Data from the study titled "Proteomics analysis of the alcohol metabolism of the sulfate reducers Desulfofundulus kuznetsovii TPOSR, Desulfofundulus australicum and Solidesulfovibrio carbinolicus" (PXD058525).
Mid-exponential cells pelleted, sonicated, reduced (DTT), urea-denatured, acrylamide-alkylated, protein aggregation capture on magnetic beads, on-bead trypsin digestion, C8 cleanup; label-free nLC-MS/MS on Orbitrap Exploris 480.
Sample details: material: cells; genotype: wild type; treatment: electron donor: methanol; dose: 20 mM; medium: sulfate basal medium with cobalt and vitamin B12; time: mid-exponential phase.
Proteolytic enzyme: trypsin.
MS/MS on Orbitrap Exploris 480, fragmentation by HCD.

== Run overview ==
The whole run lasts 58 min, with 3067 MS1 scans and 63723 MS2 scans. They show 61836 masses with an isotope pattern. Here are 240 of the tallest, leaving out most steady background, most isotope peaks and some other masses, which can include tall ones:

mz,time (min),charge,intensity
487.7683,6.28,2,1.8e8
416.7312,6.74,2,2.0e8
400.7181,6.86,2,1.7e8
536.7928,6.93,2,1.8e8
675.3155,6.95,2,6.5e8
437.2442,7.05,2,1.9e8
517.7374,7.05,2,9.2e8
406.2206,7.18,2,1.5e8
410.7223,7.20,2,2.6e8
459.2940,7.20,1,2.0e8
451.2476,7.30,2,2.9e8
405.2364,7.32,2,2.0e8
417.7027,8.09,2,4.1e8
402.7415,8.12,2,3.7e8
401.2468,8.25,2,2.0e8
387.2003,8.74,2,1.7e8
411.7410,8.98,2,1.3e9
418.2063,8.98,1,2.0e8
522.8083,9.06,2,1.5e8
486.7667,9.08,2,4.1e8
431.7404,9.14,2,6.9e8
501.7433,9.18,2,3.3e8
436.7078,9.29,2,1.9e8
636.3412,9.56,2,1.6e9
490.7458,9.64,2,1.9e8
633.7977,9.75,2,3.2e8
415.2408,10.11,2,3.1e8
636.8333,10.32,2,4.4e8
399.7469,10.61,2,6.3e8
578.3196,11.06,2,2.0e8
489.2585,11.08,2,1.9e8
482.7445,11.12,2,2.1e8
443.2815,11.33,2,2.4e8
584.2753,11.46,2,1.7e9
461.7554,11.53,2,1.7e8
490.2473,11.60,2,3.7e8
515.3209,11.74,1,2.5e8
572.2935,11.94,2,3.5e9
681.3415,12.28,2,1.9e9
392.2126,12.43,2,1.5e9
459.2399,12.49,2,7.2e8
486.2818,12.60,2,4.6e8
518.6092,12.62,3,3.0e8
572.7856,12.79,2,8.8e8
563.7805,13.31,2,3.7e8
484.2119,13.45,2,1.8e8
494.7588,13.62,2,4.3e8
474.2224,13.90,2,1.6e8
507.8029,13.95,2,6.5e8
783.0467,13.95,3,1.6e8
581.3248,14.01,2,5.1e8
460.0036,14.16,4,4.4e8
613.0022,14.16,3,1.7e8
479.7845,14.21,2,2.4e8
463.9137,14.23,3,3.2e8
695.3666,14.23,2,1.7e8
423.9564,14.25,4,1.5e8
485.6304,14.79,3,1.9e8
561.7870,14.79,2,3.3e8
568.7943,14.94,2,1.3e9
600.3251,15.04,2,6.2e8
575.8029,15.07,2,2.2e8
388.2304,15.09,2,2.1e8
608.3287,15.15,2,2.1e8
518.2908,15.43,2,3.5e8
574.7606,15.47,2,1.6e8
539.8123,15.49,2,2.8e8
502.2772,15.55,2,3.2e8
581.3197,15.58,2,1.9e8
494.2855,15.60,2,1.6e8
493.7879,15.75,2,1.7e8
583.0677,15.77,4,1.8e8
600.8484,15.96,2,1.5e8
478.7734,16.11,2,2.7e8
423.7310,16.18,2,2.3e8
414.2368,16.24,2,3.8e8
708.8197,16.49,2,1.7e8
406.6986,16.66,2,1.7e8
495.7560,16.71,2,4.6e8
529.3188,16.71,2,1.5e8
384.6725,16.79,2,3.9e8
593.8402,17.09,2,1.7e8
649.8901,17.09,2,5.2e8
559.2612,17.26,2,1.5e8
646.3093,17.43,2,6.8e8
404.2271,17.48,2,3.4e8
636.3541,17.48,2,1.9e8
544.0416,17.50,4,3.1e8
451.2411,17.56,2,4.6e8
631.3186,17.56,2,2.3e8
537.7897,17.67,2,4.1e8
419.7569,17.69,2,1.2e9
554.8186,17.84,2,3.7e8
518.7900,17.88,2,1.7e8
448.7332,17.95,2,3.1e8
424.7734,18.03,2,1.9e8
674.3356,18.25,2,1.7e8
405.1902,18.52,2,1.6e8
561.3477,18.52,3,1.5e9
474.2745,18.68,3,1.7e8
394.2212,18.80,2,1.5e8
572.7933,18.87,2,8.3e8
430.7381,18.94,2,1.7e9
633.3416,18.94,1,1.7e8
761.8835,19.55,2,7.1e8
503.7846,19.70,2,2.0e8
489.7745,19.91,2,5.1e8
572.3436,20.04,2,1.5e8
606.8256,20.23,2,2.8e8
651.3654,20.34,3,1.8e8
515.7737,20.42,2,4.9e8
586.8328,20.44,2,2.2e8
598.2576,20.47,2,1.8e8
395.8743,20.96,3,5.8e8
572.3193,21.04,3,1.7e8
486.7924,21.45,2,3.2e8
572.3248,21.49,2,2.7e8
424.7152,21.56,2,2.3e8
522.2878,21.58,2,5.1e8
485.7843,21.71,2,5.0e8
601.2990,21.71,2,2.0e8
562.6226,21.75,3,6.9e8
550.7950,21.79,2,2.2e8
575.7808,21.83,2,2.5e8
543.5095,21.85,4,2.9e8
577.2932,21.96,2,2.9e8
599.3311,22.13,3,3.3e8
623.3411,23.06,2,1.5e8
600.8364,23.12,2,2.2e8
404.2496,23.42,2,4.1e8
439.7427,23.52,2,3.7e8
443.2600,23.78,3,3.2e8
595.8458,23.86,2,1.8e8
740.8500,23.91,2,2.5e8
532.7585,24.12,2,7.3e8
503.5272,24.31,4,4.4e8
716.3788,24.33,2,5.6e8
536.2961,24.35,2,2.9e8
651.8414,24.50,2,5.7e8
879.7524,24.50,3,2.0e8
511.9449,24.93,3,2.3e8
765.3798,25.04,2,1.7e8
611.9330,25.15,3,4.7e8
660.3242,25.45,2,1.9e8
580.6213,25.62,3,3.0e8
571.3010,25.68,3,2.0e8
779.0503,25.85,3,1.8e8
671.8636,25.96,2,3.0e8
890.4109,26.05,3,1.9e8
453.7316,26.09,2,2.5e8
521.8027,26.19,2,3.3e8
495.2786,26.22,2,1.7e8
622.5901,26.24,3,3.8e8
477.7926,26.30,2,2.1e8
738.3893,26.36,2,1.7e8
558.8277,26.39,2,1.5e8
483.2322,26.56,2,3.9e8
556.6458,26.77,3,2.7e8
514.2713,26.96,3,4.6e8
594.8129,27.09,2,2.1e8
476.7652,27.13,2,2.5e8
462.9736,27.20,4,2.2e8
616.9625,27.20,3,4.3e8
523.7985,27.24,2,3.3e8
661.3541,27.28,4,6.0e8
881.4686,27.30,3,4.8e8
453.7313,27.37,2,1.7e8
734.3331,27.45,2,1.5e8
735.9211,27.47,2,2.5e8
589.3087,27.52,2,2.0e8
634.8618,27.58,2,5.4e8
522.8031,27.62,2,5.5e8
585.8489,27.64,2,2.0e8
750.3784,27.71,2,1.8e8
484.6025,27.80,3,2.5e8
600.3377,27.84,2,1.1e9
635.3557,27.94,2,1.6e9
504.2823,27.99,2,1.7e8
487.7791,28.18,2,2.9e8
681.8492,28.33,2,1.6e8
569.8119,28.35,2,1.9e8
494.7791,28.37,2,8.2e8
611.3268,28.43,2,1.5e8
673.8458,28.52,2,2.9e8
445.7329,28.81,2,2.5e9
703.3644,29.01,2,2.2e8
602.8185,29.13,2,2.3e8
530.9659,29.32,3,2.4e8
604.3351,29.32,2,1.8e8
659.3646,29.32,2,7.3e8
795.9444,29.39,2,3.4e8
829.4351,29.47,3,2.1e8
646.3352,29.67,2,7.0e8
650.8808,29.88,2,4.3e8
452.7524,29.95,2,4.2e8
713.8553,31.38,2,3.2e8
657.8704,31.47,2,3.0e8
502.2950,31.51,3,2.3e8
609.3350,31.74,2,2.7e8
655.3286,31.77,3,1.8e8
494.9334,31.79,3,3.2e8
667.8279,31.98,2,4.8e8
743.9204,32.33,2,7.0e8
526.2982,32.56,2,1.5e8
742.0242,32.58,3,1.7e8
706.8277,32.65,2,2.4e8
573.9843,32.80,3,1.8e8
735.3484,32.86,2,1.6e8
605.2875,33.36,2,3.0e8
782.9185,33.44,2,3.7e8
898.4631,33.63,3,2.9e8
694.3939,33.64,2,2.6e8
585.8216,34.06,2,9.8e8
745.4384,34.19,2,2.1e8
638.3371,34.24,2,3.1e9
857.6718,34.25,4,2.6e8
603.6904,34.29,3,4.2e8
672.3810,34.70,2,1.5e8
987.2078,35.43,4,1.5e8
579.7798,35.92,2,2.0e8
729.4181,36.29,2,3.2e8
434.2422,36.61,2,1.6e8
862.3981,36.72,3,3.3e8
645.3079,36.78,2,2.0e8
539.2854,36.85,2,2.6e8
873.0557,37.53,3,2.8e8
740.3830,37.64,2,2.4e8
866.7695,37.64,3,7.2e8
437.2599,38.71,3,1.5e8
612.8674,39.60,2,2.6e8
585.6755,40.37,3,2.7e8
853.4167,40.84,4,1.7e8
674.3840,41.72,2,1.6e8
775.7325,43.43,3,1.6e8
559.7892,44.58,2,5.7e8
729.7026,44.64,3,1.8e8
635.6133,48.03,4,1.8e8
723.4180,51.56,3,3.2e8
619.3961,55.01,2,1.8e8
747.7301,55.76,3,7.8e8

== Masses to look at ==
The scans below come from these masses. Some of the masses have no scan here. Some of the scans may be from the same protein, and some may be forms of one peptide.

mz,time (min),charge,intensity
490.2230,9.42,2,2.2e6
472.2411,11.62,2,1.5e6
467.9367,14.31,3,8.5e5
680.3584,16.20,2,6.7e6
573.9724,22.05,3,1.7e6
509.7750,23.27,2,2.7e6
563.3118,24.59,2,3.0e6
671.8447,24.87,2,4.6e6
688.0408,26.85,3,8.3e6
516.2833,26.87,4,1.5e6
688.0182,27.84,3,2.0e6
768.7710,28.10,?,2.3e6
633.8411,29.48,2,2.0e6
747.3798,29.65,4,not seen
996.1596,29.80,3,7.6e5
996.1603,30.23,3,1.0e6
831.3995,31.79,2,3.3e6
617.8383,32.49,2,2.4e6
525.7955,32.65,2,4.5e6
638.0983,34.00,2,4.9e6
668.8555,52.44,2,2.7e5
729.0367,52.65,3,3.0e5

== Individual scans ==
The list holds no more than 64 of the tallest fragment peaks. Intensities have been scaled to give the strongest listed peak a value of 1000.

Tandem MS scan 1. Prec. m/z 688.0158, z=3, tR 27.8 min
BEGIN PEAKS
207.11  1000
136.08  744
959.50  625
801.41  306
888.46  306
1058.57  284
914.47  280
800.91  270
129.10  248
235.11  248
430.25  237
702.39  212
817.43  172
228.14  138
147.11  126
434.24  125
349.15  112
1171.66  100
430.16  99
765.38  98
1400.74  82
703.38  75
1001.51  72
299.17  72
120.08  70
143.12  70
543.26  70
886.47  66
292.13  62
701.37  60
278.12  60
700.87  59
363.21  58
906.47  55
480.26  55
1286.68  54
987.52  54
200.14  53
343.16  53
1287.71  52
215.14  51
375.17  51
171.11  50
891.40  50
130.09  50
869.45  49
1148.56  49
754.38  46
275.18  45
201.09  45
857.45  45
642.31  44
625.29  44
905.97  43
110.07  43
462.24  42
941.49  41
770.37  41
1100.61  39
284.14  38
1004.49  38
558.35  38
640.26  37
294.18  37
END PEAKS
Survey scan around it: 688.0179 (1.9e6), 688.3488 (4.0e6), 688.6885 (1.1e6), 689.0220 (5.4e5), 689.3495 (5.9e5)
Peak assignments:
129.10  y1-H2O
130.09  y1-NH3
136.08  Imm-Y
143.12  internal GI-CO
147.11  y1
171.11  internal GI
201.09  internal AE
207.11  a2
228.14  internal GGI
235.11  b2
278.12  internal YGG
284.14  internal PW
292.13  b3
299.17  internal GGIA
343.16  internal NDL
349.15  b4
430.16  internal AEND
430.25  y3
434.24  a5
462.24  b5
480.26  y9 2+
558.35  y4
700.87  y13 2+
701.37  y13 2+ isotope
702.39  y6
765.38  y14 2+
800.91  y15 2+
801.41  y15 2+ isotope
817.43  y7
857.45  y16 2+
888.46  y8
891.40  b9
905.97  y18-NH3 2+
906.47  y18-NH3 2+ isotope
914.47  y18 2+
941.49  y9-H2O
959.50  y9
1004.49  b10
1058.57  y10
1171.66  y11
1286.68  y12
1400.74  y13
Top candidate: AYGGIAENDLVAADGSKPWK
Conf.: very high
Alternative assignments: -
Source protein: Phage major capsid protein (C3Y92_18285, A0A4P6I4Y4, Solidesulfovibrio carbinolicus)

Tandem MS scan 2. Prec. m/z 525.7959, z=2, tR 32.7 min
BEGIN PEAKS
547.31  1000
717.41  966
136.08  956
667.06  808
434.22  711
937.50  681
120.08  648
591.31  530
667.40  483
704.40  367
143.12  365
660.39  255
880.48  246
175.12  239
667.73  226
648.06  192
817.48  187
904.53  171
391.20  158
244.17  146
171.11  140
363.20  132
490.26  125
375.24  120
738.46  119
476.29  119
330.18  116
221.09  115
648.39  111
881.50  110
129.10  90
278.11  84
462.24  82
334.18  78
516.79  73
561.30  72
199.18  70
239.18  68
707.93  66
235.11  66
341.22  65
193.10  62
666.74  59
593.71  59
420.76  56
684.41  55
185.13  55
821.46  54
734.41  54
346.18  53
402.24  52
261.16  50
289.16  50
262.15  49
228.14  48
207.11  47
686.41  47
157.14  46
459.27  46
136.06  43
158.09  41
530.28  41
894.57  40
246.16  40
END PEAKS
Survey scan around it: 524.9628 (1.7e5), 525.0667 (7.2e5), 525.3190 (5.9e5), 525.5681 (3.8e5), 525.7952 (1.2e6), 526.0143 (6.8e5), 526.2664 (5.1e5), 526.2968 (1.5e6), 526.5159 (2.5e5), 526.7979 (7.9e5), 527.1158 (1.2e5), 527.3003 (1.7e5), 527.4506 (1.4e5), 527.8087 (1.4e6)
Peak assignments:
136.08  Imm-Y
143.12  a2
158.09  y1-NH3
171.11  b2
175.12  y1
193.10  internal GY-CO
221.09  internal GY
246.16  y2
278.11  internal GYG
334.18  b3
341.22  internal GILG
363.20  a4
391.20  b4
434.22  y4
516.79  parent-H2O 2+
530.28  y5-NH3
547.31  y5
660.39  y6
717.41  y7
880.48  y8
937.50  y9
Top candidate: LGYGILGMAR
Conf.: very high
Alternative assignments: -
Source protein: Response regulator (C3Y92_00250, A0A4P6HH13, Solidesulfovibrio carbinolicus)

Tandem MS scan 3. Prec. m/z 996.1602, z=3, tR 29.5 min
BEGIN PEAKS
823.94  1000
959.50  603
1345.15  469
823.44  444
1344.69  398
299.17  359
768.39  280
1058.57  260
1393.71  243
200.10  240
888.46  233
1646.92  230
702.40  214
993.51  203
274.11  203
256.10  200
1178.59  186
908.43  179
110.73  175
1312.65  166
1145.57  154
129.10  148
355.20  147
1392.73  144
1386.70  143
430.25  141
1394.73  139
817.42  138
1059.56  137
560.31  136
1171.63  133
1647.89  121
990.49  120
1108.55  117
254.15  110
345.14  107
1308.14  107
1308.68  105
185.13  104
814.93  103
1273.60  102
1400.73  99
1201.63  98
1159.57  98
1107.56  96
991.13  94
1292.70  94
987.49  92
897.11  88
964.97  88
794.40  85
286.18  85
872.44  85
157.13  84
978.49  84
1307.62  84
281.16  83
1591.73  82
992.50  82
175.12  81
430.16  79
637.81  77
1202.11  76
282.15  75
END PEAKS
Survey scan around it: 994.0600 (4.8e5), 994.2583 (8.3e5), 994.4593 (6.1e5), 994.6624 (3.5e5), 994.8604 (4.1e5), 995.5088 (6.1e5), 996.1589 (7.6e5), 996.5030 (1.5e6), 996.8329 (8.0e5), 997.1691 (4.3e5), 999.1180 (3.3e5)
Compared with scan 1, this peptide measures about 924.43 Da heavier. Recurring here: that scan's y3, y6, y7, y8, y9, y10, y11 and y13. Shifted by that mass: scan 1's b4 to 1273.60 (b13 here), b5 to 1386.70 (b14 here).
Peak assignments:
129.10  y1-H2O
157.13  a2
185.13  b2
286.18  b3
299.17  internal GGIA
355.20  b4-H2O
430.16  internal AEND
430.25  y3
702.40  y6
817.42  y7
888.46  y8
908.43  b18 2+
959.50  y9
964.97  b19 2+
978.49  b10-H2O
987.49  y19-NH3 2+
990.49  parent-NH3 3+
1058.57  y10
1159.57  b11
1171.63  y11
1273.60  b13
1307.62  y25 2+
1386.70  b14
1400.73  y13
Top candidate: ALTSPDPDKAYGGIAENDLVAADGSKPWK
Conf.: high
Alternative assignments: -
Source protein: Phage major capsid protein (C3Y92_18285, A0A4P6I4Y4, Solidesulfovibrio carbinolicus)

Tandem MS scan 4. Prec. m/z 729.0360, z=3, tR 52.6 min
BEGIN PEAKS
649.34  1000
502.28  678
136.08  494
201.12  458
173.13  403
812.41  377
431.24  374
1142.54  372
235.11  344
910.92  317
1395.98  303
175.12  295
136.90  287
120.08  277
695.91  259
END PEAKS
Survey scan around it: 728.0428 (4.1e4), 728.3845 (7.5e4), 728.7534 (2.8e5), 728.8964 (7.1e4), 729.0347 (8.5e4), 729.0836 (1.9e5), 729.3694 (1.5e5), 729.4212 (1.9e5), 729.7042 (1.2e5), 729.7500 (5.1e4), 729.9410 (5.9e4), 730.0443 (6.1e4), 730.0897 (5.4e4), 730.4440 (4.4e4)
Peak assignments:
120.08  Imm-F
136.08  Imm-Y
173.13  a2
175.12  y1
201.12  b2
431.24  y5
502.28  y6
649.34  y7
812.41  y8
1142.54  y11
Top candidate: SLSLSEIEAITNDYFAAAGGR
Conf.: high
Alternative assignments: -
Source protein: Phage major capsid protein (C3Y92_18285, A0A4P6I4Y4, Solidesulfovibrio carbinolicus)

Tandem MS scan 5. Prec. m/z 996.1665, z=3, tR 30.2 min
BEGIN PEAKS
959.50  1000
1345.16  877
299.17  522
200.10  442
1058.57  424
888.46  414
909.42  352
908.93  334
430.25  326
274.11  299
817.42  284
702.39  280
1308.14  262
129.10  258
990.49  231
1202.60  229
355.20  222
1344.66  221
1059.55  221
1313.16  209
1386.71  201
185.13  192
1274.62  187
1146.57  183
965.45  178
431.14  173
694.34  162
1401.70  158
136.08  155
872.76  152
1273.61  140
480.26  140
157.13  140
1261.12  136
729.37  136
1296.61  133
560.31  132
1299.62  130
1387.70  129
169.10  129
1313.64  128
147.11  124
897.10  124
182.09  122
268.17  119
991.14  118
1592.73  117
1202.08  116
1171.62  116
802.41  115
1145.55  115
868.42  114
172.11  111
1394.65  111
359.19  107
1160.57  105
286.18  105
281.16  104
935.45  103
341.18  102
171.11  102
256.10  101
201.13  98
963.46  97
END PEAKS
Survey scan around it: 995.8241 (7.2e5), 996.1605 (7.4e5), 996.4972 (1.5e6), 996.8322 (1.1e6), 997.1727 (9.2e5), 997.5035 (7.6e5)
Same precursor as scan 3. The peaks in common include that scan's b13, b14, y3, y6, y7, y8, y9 and y10.
Peak assignments:
129.10  y1-H2O
136.08  Imm-Y
147.11  y1
157.13  a2
185.13  b2
268.17  b3-H2O
286.18  b3
299.17  internal GGIA
341.18  internal PDK
355.20  b4-H2O
430.25  y3
480.26  y9 2+
702.39  y6
729.37  b15 2+
817.42  y7
888.46  y8
959.50  y9
990.49  parent-NH3 3+
1058.57  y10
1273.61  b13
1274.62  b13 isotope
1386.71  b14
1401.70  y27 2+
Top candidate: ALTSPDPDKAYGGIAENDLVAADGSKPWK
Conf.: high
Alternative assignments: -
Source protein: Phage major capsid protein (C3Y92_18285, A0A4P6I4Y4, Solidesulfovibrio carbinolicus)

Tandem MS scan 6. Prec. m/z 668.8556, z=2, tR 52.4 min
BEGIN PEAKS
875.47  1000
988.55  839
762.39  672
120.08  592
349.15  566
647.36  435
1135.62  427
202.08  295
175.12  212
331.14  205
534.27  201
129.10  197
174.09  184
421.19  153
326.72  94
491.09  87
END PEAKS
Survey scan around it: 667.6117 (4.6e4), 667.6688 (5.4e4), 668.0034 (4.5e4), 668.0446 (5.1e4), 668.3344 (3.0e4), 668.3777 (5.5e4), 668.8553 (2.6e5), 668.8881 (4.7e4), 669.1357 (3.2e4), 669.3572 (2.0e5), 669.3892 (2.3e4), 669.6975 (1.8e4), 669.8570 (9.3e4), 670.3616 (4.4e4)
Peak assignments:
120.08  Imm-F
174.09  a2
175.12  y1
202.08  b2
331.14  b3-H2O
349.15  b3
421.19  y3
534.27  y4
647.36  y5
762.39  y6
875.47  y7
988.55  y8
1135.62  y9
Top candidate: NSFLLDLLMN(deam)R
Conf.: very high
Alternative assignments: -
Source protein: Phage major capsid protein (C3Y92_18285, A0A4P6I4Y4, Solidesulfovibrio carbinolicus)

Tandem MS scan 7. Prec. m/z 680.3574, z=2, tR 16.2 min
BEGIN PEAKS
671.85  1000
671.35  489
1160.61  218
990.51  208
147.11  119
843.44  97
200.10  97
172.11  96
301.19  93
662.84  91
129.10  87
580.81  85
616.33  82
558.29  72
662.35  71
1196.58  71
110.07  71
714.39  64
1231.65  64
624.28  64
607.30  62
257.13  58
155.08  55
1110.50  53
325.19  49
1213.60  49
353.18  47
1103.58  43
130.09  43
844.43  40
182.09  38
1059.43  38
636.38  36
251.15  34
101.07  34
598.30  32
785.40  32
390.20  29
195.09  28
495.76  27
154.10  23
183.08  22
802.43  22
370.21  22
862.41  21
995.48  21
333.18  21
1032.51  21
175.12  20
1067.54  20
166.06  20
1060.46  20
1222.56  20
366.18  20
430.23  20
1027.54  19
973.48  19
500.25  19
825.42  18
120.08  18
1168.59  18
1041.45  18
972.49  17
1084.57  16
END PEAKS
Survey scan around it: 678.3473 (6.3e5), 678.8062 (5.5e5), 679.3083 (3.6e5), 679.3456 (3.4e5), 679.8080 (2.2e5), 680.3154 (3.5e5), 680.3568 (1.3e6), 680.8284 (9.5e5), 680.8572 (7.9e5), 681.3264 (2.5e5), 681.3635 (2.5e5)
Peak assignments:
101.07  a1
120.08  Imm-F
129.10  y1-H2O
130.09  y1-NH3
147.11  y1
172.11  a2
182.09  b2-H2O
183.08  b2-NH3
200.10  b2
257.13  b3
333.18  y3
353.18  b4-NH3
370.21  b4
390.20  y4
495.76  y9 2+
500.25  b5-NH3
558.29  y6
580.81  y11 2+
598.30  b12-H2O 2+
607.30  b12 2+
616.33  y12 2+
671.35  parent-H2O 2+
671.85  parent-NH3 2+
714.39  y7
785.40  b7-NH3
802.43  b7
843.44  y8
972.49  y9-H2O
973.48  y9-NH3
990.51  y9
1027.54  b10
1067.54  b11-NH3
1103.58  y10
1160.61  y11
1196.58  b12-NH3
1213.60  b12
1231.65  y12
Top candidate: QAGLFERPAGGEK
Conf.: very high
Alternative assignments: -
Source protein: Phage major capsid protein (C3Y92_18285, A0A4P6I4Y4, Solidesulfovibrio carbinolicus)

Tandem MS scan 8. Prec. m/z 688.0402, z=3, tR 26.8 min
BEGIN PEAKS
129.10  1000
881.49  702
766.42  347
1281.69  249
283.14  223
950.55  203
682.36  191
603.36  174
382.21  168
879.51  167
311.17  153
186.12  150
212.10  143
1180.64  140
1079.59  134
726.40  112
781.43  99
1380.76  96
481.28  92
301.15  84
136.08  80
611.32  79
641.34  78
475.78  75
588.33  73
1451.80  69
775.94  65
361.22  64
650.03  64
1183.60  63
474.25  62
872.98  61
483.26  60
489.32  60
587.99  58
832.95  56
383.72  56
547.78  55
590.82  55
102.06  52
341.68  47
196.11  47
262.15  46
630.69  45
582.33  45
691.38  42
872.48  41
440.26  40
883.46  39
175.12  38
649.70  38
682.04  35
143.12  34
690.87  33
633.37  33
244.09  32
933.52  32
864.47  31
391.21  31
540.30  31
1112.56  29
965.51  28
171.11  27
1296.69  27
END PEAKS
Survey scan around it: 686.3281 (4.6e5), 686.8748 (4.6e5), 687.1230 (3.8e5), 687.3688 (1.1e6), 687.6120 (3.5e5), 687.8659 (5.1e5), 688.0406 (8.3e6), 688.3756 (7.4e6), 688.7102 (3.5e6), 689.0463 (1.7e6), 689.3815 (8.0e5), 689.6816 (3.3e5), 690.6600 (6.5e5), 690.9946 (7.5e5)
Peak assignments:
102.06  Imm-E
136.08  Imm-Y
143.12  internal VA-CO
171.11  internal VA
175.12  y1
186.12  internal GK
212.10  internal PN
262.15  y2
283.14  b3-H2O
301.15  b3
311.17  internal PNV
341.68  b7 2+
361.22  y3
382.21  b8-H2O 2+
383.72  y6 2+
391.21  b8 2+
440.26  y7 2+
475.78  y8 2+
481.28  internal PNVAV
483.26  b10-H2O 2+
489.32  y4
540.30  y9 2+
547.78  b11-H2O 2+
582.33  internal PNVAVT
587.99  y16 3+
588.33  y16 3+ isotope
590.82  y10 2+
603.36  y5
611.32  b6
630.69  y17 3+
641.34  y11 2+
649.70  y18 3+
650.03  y18 3+ isotope
682.04  parent-H2O 3+
682.36  b7
690.87  y12 2+
726.40  y13 2+
766.42  y6
775.94  y14 2+
781.43  b8
832.95  y15 2+
872.48  y16-H2O 2+
872.98  y16-NH3 2+
879.51  y7
881.49  y16 2+
933.52  y8-NH3
950.55  y8
965.51  b10-H2O
1079.59  y9
1112.56  b11
1180.64  y10
1183.60  b12
1281.69  y11
1296.69  b13
1380.76  y12
1451.80  y13
Top candidate: DGKPNVAVTTEALYNKVSR
Conf.: very high
Alternative assignments: -
Source protein: Phage major capsid protein (C3Y92_18285, A0A4P6I4Y4, Solidesulfovibrio carbinolicus)

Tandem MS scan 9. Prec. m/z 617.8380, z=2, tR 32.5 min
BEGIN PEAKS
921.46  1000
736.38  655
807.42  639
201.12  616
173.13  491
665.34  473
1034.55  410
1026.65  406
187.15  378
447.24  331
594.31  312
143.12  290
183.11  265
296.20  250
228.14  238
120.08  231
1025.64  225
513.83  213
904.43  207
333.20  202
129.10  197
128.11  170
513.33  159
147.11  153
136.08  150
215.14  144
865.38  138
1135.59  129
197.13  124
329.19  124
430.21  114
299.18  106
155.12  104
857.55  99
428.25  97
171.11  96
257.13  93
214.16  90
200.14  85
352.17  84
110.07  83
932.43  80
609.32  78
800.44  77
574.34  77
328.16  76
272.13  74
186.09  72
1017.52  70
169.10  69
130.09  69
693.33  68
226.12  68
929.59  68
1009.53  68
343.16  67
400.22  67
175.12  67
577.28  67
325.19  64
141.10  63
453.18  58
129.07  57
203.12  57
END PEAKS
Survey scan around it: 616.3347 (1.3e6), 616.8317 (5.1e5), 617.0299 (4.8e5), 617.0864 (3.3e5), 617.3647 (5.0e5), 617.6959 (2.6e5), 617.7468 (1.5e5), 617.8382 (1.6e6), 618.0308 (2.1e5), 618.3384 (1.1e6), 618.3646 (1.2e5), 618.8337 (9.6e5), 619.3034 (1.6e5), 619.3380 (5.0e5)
Peak assignments:
120.08  Imm-F
129.10  y1-H2O
130.09  y1-NH3
147.11  y1
173.13  a2
183.11  b2-H2O
186.09  internal NA
187.15  internal TI-CO
197.13  internal TI-H2O
200.14  internal IN-CO
201.12  b2
215.14  internal TI
228.14  internal IN
257.13  internal NAA
296.20  b3-H2O
299.18  internal INA
328.16  internal NAAA
329.19  internal TIN
333.20  y2
400.22  internal TINA
428.25  b4
430.21  y3-NH3
447.24  y3
577.28  y4-NH3
594.31  y4
609.32  parent-NH3 2+
665.34  y5
736.38  y6
807.42  y7
904.43  y8-NH3
921.46  y8
1017.52  y9-NH3
1034.55  y9
1135.59  y10
Top candidate: VTINAAAFNWK
Conf.: very high
Alternative assignments: -
Source protein: Phage major capsid protein (C3Y92_18285, A0A4P6I4Y4, Solidesulfovibrio carbinolicus)

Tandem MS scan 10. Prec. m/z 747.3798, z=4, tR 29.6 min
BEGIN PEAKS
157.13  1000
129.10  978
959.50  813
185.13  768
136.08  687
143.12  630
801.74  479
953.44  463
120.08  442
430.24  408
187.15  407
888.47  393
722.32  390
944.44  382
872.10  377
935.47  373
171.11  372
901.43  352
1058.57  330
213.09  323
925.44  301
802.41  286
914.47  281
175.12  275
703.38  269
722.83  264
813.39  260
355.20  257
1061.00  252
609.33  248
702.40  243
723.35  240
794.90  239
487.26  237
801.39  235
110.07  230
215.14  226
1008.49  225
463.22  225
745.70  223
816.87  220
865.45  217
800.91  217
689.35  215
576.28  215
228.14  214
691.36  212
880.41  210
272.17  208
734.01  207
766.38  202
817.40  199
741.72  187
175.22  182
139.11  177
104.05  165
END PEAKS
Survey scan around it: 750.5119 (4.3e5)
The same neutral mass as scan 5, in a different charge state. Recurring here: scan 5's b2, y3, y6, y8, y9 and y10.
Peak assignments:
129.10  y1-H2O
136.08  Imm-Y
157.13  a2
185.13  b2
355.20  b4-H2O
430.24  y3
702.40  y6
800.91  y15 2+
801.39  y23 3+
872.10  y25 3+
888.47  y8
914.47  y18 2+
959.50  y9
1058.57  y10
Top candidate: ALTSPDPDKAYGGIAENDLVAADGSKPWK
Conf.: high
Alternative assignments: -
Source protein: Phage major capsid protein (C3Y92_18285, A0A4P6I4Y4, Solidesulfovibrio carbinolicus)

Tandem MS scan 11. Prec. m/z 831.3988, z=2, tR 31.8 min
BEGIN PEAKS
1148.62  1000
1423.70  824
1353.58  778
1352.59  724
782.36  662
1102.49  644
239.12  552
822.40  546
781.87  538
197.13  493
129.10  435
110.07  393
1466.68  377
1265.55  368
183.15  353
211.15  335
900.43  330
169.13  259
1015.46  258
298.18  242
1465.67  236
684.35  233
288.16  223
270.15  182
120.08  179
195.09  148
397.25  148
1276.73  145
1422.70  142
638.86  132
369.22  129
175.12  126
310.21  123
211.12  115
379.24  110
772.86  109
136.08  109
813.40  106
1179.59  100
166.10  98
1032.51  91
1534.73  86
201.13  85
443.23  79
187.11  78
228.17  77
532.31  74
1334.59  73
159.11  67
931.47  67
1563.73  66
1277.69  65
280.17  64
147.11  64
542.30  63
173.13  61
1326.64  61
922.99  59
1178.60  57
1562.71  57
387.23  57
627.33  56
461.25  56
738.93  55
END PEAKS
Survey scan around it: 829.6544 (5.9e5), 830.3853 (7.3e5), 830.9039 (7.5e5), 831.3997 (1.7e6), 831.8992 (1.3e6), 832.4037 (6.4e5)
Peak assignments:
120.08  Imm-F
136.08  Imm-Y
169.13  a2
173.13  internal LS-CO
175.12  y1
183.15  internal PL-CO
197.13  b2
201.13  internal LS
211.15  internal PL
280.17  internal PLS-H2O
298.18  internal PLS
310.21  b3
379.24  b4-H2O
397.25  b4
461.25  internal PLSY
542.30  b5-H2O
627.33  y5
684.35  y6
772.86  y14-H2O 2+
781.87  y14 2+
782.36  y14 2+ isotope
813.40  y7
822.40  parent-H2O 2+
900.43  y8
1015.46  y9
1102.49  y10
1265.55  y11
1352.59  y12
1353.58  y12 isotope
1465.67  y13
1466.68  y13 isotope
1562.71  y14
Top candidate: VPLSYSDSEGGFFTR
Conf.: very high
Alternative assignments: -
Source protein: Phage major capsid protein (C3Y92_18285, A0A4P6I4Y4, Solidesulfovibrio carbinolicus)

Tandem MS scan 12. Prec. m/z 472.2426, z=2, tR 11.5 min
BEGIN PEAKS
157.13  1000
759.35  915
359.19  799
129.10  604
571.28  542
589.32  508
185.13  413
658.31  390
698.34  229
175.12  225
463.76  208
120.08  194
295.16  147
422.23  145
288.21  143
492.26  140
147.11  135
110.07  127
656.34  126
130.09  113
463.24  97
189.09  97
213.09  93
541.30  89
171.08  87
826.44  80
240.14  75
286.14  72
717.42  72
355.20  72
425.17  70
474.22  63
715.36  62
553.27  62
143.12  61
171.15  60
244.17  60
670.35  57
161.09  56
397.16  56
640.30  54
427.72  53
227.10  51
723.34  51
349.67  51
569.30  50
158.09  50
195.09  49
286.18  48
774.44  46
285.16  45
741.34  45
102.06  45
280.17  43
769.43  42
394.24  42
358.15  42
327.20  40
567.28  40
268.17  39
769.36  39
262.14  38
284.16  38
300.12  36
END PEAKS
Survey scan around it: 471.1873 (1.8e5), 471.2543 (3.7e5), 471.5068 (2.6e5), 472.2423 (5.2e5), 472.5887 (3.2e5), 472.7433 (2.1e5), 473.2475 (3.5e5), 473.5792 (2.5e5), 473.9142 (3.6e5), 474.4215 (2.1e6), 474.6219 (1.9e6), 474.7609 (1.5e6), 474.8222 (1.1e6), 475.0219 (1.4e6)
Relative to scan 5, the neutral mass is about 2043.01 Da lighter. Recurring here: that scan's b2, b3 and y1.
Peak assignments:
129.10  y1-H2O
130.09  y1-NH3
147.11  y1
157.13  a2
161.09  internal TS-CO
171.08  internal TS-H2O
185.13  b2
189.09  internal TS
213.09  internal PD
262.14  y2
268.17  b3-H2O
286.14  y5 2+
286.18  b3
300.12  internal SPD
355.20  b4-H2O
359.19  y3
425.17  internal PDPD
427.72  y8-H2O 2+
463.24  parent-H2O 2+
474.22  y4
553.27  y5-H2O
567.28  b6-H2O
571.28  y5
640.30  y6-H2O
658.31  y6
741.34  y7-H2O
759.35  y7
Top candidate: ALTSPDPDK
Conf.: very high
Alternative assignments: -
Source protein: Phage major capsid protein (C3Y92_18285, A0A4P6I4Y4, Solidesulfovibrio carbinolicus)
Probably co-isolated: RQHFEKPSVMR, charge 3, m/z 472.25; its peaks: y1 175.12, b3 422.23, y4 492.26, b4 569.30, y5 589.32, b5 698.34, b6 826.44

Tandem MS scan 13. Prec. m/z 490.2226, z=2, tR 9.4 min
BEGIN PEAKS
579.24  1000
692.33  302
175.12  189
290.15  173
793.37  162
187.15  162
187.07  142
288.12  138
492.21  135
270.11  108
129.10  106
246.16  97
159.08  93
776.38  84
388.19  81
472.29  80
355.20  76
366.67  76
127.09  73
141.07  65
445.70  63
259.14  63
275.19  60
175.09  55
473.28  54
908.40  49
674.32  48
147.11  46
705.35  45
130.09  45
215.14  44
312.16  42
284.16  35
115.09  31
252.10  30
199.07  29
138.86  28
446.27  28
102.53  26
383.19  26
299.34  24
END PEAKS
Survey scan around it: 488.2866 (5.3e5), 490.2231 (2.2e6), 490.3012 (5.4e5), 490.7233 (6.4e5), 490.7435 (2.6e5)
Peak assignments:
159.08  a2
175.12  y1
187.07  b2
187.15  internal TL-CO
215.14  internal TL
270.11  b3-H2O
288.12  b3
290.15  y2
383.19  b4-H2O
388.19  y7-H2O 2+
445.70  y8-H2O 2+
492.21  y4
579.24  y5
692.33  y6
793.37  y7
908.40  y8
Top candidate: ADTLSSDDR
Conf.: very high
Alternative assignments: -
Source protein: Phage major capsid protein (C3Y92_18285, A0A4P6I4Y4, Solidesulfovibrio carbinolicus)

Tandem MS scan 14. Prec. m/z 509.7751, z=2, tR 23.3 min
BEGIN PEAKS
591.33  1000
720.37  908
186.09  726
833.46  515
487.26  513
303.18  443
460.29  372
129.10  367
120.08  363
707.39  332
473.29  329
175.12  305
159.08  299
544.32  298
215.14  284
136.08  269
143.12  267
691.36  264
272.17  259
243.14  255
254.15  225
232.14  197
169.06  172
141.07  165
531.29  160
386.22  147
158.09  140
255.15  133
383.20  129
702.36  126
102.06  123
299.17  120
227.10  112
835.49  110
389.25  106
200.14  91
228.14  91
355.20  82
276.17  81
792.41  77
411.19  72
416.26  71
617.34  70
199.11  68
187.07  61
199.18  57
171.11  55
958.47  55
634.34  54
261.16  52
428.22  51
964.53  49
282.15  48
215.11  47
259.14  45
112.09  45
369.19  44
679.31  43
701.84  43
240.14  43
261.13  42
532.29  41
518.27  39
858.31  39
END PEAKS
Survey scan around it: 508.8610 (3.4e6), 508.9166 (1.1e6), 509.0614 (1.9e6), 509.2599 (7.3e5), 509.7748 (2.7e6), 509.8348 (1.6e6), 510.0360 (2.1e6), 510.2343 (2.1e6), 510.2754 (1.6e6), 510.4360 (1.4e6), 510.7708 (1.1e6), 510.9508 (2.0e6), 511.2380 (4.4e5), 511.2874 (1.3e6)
Peak assignments:
102.06  Imm-E
112.09  Imm-R-NH3
158.09  a2
169.06  b2-NH3
175.12  y1
186.09  b2
259.14  y2-NH3
276.17  y2
282.15  b3-NH3
299.17  b3
389.25  y3
411.19  b4-NH3
428.22  b4
460.29  y4
591.33  y5
702.36  y6-H2O
720.37  y6
833.46  y7
Top candidate: ANLEMAITR
Conf.: very high
Alternative assignments: -
Source protein: Response regulator (C3Y92_00250, A0A4P6HH13, Solidesulfovibrio carbinolicus)

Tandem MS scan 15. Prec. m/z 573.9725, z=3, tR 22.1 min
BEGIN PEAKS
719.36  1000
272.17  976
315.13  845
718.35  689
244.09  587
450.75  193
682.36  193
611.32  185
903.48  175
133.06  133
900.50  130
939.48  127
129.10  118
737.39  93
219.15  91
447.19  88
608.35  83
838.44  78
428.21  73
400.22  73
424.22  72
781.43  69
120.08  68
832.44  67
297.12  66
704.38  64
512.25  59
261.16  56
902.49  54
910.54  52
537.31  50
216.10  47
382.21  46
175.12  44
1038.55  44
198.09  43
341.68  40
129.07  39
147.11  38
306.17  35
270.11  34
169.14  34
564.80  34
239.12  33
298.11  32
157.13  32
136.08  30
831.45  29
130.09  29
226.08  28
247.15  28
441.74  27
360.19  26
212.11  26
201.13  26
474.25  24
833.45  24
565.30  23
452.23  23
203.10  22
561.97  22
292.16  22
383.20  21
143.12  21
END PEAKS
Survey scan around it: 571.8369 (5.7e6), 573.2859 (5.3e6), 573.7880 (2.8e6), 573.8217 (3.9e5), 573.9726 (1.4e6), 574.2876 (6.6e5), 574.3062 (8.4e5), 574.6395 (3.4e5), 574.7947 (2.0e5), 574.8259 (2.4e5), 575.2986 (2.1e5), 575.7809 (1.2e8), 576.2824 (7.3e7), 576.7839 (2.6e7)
Relative to scan 8, the neutral mass is about 342.20 Da lighter. Shared peaks include that scan's b6, b7, b7 2+ and b8. Moved by the same mass: scan 8's y4 to 147.11 (y1 here), y5 to 261.16 (y2 here), y6 to 424.22 (y3 here), y7 to 537.31 (y4 here), y8 to 608.35 (y5 here).
Peak assignments:
129.10  y1-H2O
130.09  y1-NH3
136.08  Imm-Y
147.11  y1
261.16  y2
306.17  b6 2+
341.68  b7 2+
360.19  y6-H2O 2+
382.21  b8-H2O 2+
424.22  y3
441.74  b9 2+
512.25  b5
537.31  y4
608.35  y5
611.32  b6
682.36  b7
737.39  y6
781.43  b8
838.44  y7
939.48  y8
1038.55  y9
Top candidate: DGKPNVAVTTEALYNK
Conf.: very high
Alternative assignments: -
Source protein: Phage major capsid protein (C3Y92_18285, A0A4P6I4Y4, Solidesulfovibrio carbinolicus)

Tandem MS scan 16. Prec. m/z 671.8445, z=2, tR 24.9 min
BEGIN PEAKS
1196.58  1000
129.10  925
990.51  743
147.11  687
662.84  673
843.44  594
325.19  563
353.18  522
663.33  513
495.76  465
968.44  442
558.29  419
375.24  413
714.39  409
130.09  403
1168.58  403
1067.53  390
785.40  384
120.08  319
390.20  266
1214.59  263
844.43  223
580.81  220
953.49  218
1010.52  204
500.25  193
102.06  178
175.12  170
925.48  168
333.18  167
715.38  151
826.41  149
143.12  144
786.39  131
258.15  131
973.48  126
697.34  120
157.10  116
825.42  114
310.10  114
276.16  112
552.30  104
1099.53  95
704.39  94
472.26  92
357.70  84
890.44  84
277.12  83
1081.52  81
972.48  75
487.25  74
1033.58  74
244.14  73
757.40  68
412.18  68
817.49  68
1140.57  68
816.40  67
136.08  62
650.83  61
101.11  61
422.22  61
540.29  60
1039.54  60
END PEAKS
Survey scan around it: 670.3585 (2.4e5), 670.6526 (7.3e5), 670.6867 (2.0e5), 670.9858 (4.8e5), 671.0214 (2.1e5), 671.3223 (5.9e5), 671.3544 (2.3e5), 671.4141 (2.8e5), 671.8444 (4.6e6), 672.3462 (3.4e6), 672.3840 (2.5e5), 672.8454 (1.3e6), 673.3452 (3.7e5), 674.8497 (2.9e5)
Compared with scan 7, the neutral mass is about 17.03 Da lighter. Recurring here: scan 7's y3, y4, y6, y7, y8, y9, y9 2+ and y11 2+. Moved by the same mass: scan 7's b4 to 353.18, b7 to 785.40, b10 to 1010.52, b12 to 1196.58.
Peak assignments:
101.11  Imm-K
102.06  Imm-E
120.08  Imm-F
129.10  y1-H2O
130.09  y1-NH3
147.11  y1
258.15  y2-H2O
276.16  y2
277.12  internal FE
325.19  a4
333.18  y3
353.18  b4
357.70  y7 2+
390.20  y4
412.18  internal PAGGE
422.22  y8 2+
472.26  a5
487.25  y9-NH3 2+
495.76  y9 2+
500.25  b5
540.29  y6-H2O
552.30  y10 2+
558.29  y6
580.81  y11 2+
662.84  parent-H2O 2+
663.33  parent-NH3 2+
714.39  y7
757.40  a7
785.40  b7
825.42  y8-H2O
826.41  y8-NH3
843.44  y8
953.49  b9
972.48  y9-H2O
973.48  y9-NH3
990.51  y9
1010.52  b10
1039.54  a11
1067.53  b11
1168.58  a12
1196.58  b12
Top candidate: (pyro)-QAGLFERPAGGEK
Conf.: very high
Alternative assignments: -
Source protein: Phage major capsid protein (C3Y92_18285, A0A4P6I4Y4, Solidesulfovibrio carbinolicus)

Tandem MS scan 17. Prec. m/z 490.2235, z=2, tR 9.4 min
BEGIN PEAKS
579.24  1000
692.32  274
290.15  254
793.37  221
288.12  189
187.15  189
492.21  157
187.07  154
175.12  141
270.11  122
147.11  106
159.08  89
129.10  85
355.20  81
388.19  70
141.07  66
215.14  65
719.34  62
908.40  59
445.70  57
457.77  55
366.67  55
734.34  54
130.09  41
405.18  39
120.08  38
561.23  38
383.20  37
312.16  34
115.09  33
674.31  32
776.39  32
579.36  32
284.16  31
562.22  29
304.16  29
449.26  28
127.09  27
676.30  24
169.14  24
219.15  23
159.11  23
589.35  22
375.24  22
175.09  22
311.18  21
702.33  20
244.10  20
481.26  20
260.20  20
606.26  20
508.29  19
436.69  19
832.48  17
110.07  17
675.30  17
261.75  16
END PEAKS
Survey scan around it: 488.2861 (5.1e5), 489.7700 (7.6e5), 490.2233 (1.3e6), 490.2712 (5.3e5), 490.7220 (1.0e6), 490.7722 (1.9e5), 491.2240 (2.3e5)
Same precursor as scan 13 and at about the same time. Recurring here: that scan's b3, y1, y2, y4, y5, y6, y7 and y8.
Peak assignments:
159.08  a2
175.12  y1
187.07  b2
187.15  internal TL-CO
215.14  internal TL
270.11  b3-H2O
288.12  b3
290.15  y2
383.20  b4-H2O
388.19  y7-H2O 2+
405.18  y3
445.70  y8-H2O 2+
492.21  y4
561.23  y5-H2O
562.22  y5-NH3
579.24  y5
674.31  y6-H2O
675.30  y6-NH3
692.32  y6
793.37  y7
908.40  y8
Top candidate: ADTLSSDDR
Conf.: very high
Alternative assignments: -
Source protein: Phage major capsid protein (C3Y92_18285, A0A4P6I4Y4, Solidesulfovibrio carbinolicus)

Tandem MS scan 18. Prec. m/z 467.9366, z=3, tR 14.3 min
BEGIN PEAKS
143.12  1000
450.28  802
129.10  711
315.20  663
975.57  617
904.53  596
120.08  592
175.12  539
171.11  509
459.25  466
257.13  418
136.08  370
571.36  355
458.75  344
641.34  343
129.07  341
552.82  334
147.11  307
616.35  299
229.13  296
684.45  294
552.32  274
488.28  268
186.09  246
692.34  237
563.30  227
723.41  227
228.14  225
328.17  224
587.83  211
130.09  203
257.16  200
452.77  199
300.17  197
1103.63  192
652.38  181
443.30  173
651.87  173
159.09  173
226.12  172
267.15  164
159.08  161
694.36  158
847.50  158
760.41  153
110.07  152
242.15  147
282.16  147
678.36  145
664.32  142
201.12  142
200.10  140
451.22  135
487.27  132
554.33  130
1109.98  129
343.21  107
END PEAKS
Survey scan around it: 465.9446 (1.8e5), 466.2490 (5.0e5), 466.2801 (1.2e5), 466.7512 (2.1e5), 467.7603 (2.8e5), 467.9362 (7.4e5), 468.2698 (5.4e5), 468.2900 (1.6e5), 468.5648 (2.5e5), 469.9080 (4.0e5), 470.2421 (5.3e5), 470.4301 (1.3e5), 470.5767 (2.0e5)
Peak assignments:
129.07  internal AG
129.10  y1-H2O
130.09  y1-NH3
136.08  Imm-Y
143.12  a2
147.11  y1
171.11  b2
186.09  internal GAG
200.10  internal AGA
201.12  y2-NH3
228.14  b3
242.15  internal IQ
257.13  internal AGAG
257.16  internal QK
315.20  y3
443.30  y4
452.77  y8 2+
488.28  y9 2+
552.32  y11 2+
552.82  y11 2+ isotope
554.33  y5-NH3
571.36  y5
587.83  y12 2+
616.35  y13 2+
651.87  y14 2+
684.45  y6
847.50  y7
904.53  y8
975.57  y9
1103.63  y11
Top candidate: VAGAGAAGYIQKPAK
Conf.: very high
Alternative assignments: -
Source protein: Response regulator (C3Y92_00250, A0A4P6HH13, Solidesulfovibrio carbinolicus)

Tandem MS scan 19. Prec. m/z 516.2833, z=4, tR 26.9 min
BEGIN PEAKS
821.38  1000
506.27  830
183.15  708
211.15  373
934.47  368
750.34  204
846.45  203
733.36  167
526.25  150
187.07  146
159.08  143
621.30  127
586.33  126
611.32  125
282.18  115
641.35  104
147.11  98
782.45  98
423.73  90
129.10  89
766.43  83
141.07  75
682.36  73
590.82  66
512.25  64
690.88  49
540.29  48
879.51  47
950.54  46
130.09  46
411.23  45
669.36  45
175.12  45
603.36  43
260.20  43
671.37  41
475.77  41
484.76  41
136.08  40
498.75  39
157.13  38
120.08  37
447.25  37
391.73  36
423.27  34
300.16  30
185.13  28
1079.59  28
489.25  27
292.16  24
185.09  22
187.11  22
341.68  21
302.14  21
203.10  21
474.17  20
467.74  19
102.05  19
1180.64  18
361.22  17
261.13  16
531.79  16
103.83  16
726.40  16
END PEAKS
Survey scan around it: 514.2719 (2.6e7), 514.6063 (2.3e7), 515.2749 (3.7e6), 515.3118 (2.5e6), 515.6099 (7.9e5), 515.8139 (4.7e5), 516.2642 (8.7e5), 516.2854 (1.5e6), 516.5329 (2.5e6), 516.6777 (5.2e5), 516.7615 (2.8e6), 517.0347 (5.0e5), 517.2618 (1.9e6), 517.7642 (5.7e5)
The same neutral mass as scan 8, in a different charge state and at about the same time. Shared peaks include that scan's y8 2+, y9, y9 2+, y10, y10 2+, y11 2+, y12 2+ and y13 2+.
Peak assignments:
102.05  Imm-E
136.08  Imm-Y
175.12  y1
341.68  b7 2+
361.22  y3
475.77  y8 2+
512.25  b5
531.79  y9-NH3 2+
540.29  y9 2+
586.33  y5-NH3
590.82  y10 2+
603.36  y5
611.32  b6
641.35  y11 2+
682.36  b7
690.88  y12 2+
726.40  y13 2+
766.43  y6
879.51  y7
950.54  y8
1079.59  y9
1180.64  y10
Top candidate: DGKPNVAVTTEALYNKVSR
Conf.: very high
Alternative assignments: -
Source protein: Phage major capsid protein (C3Y92_18285, A0A4P6I4Y4, Solidesulfovibrio carbinolicus)

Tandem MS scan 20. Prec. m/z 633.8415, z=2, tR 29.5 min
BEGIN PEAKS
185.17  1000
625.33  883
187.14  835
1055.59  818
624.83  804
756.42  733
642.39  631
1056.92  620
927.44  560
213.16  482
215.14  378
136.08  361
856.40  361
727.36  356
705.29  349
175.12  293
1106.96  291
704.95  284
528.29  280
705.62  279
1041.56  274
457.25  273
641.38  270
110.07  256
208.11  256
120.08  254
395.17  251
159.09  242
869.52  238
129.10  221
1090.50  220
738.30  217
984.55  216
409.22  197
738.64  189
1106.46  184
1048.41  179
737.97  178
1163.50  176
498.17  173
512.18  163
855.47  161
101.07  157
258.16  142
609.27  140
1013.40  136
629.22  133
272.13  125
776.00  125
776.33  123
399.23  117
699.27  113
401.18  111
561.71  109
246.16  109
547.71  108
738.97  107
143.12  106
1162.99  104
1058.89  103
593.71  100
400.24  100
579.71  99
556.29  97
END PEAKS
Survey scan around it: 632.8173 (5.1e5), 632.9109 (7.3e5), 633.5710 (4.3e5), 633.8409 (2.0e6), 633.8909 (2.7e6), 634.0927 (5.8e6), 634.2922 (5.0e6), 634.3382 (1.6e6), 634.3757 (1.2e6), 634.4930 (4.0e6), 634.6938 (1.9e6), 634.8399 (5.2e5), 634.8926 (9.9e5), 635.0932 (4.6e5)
Peak assignments:
101.07  a1
159.09  Imm-W
175.12  y1
208.11  b2-H2O
395.17  b3-NH3
399.23  internal VDLA
400.24  y4
401.18  internal WVD
457.25  y5
528.29  y6
609.27  b5-NH3
624.83  parent-H2O 2+
625.33  parent-H2O 2+ isotope
641.38  y7
855.47  y9
1041.56  y10
Top candidate: QPWVDLAGPAGR
Conf.: high
Alternative assignments: -
Source protein: Phage major capsid protein (C3Y92_18285, A0A4P6I4Y4, Solidesulfovibrio carbinolicus)

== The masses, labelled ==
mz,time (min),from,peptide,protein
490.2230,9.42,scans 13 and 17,ADTLSSDDR,Phage major capsid protein (A0A4P6I4Y4)
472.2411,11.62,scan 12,ALTSPDPDK,Phage major capsid protein (A0A4P6I4Y4)
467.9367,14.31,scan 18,VAGAGAAGYIQKPAK,Response regulator (A0A4P6HH13)
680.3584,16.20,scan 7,QAGLFERPAGGEK,Phage major capsid protein (A0A4P6I4Y4)
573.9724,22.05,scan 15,DGKPNVAVTTEALYNK,Phage major capsid protein (A0A4P6I4Y4)
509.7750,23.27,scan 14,ANLEMAITR,Response regulator (A0A4P6HH13)
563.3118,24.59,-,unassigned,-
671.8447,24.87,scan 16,(pyro)-QAGLFERPAGGEK,Phage major capsid protein (A0A4P6I4Y4)
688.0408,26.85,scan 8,DGKPNVAVTTEALYNKVSR,Phage major capsid protein (A0A4P6I4Y4)
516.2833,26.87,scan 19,DGKPNVAVTTEALYNKVSR,Phage major capsid protein (A0A4P6I4Y4)
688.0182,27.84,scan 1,AYGGIAENDLVAADGSKPWK,Phage major capsid protein (A0A4P6I4Y4)
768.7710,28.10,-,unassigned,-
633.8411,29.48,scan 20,QPWVDLAGPAGR,Phage major capsid protein (A0A4P6I4Y4)
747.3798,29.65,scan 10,ALTSPDPDKAYGGIAENDLVAADGSKPWK,Phage major capsid protein (A0A4P6I4Y4)
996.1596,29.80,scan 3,ALTSPDPDKAYGGIAENDLVAADGSKPWK,Phage major capsid protein (A0A4P6I4Y4)
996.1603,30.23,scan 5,ALTSPDPDKAYGGIAENDLVAADGSKPWK,Phage major capsid protein (A0A4P6I4Y4)
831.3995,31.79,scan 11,VPLSYSDSEGGFFTR,Phage major capsid protein (A0A4P6I4Y4)
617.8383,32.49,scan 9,VTINAAAFNWK,Phage major capsid protein (A0A4P6I4Y4)
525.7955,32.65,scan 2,LGYGILGMAR,Response regulator (A0A4P6HH13)
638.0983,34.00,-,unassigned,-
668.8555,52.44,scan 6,NSFLLDLLMN(deam)R,Phage major capsid protein (A0A4P6I4Y4)
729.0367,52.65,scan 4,SLSLSEIEAITNDYFAAAGGR,Phage major capsid protein (A0A4P6I4Y4)

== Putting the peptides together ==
- Scans 1, 3, 4, 5, 6, 7, 8, 9, 10, 11, 12, 13, 15, 16, 17, 19 and 20: 12 peptides of Phage major capsid protein (C3Y92_18285, A0A4P6I4Y4, Solidesulfovibrio carbinolicus). These scans cover residues 2-22, 30-53, 56-90, 151-179, 208-226 and 287-298 of its 323 residues.
- Scans 2, 14 and 18: 3 peptides of Response regulator (C3Y92_00250, A0A4P6HH13, Solidesulfovibrio carbinolicus). These scans cover residues 31-40, 99-113 and 119-127 of its 214 residues.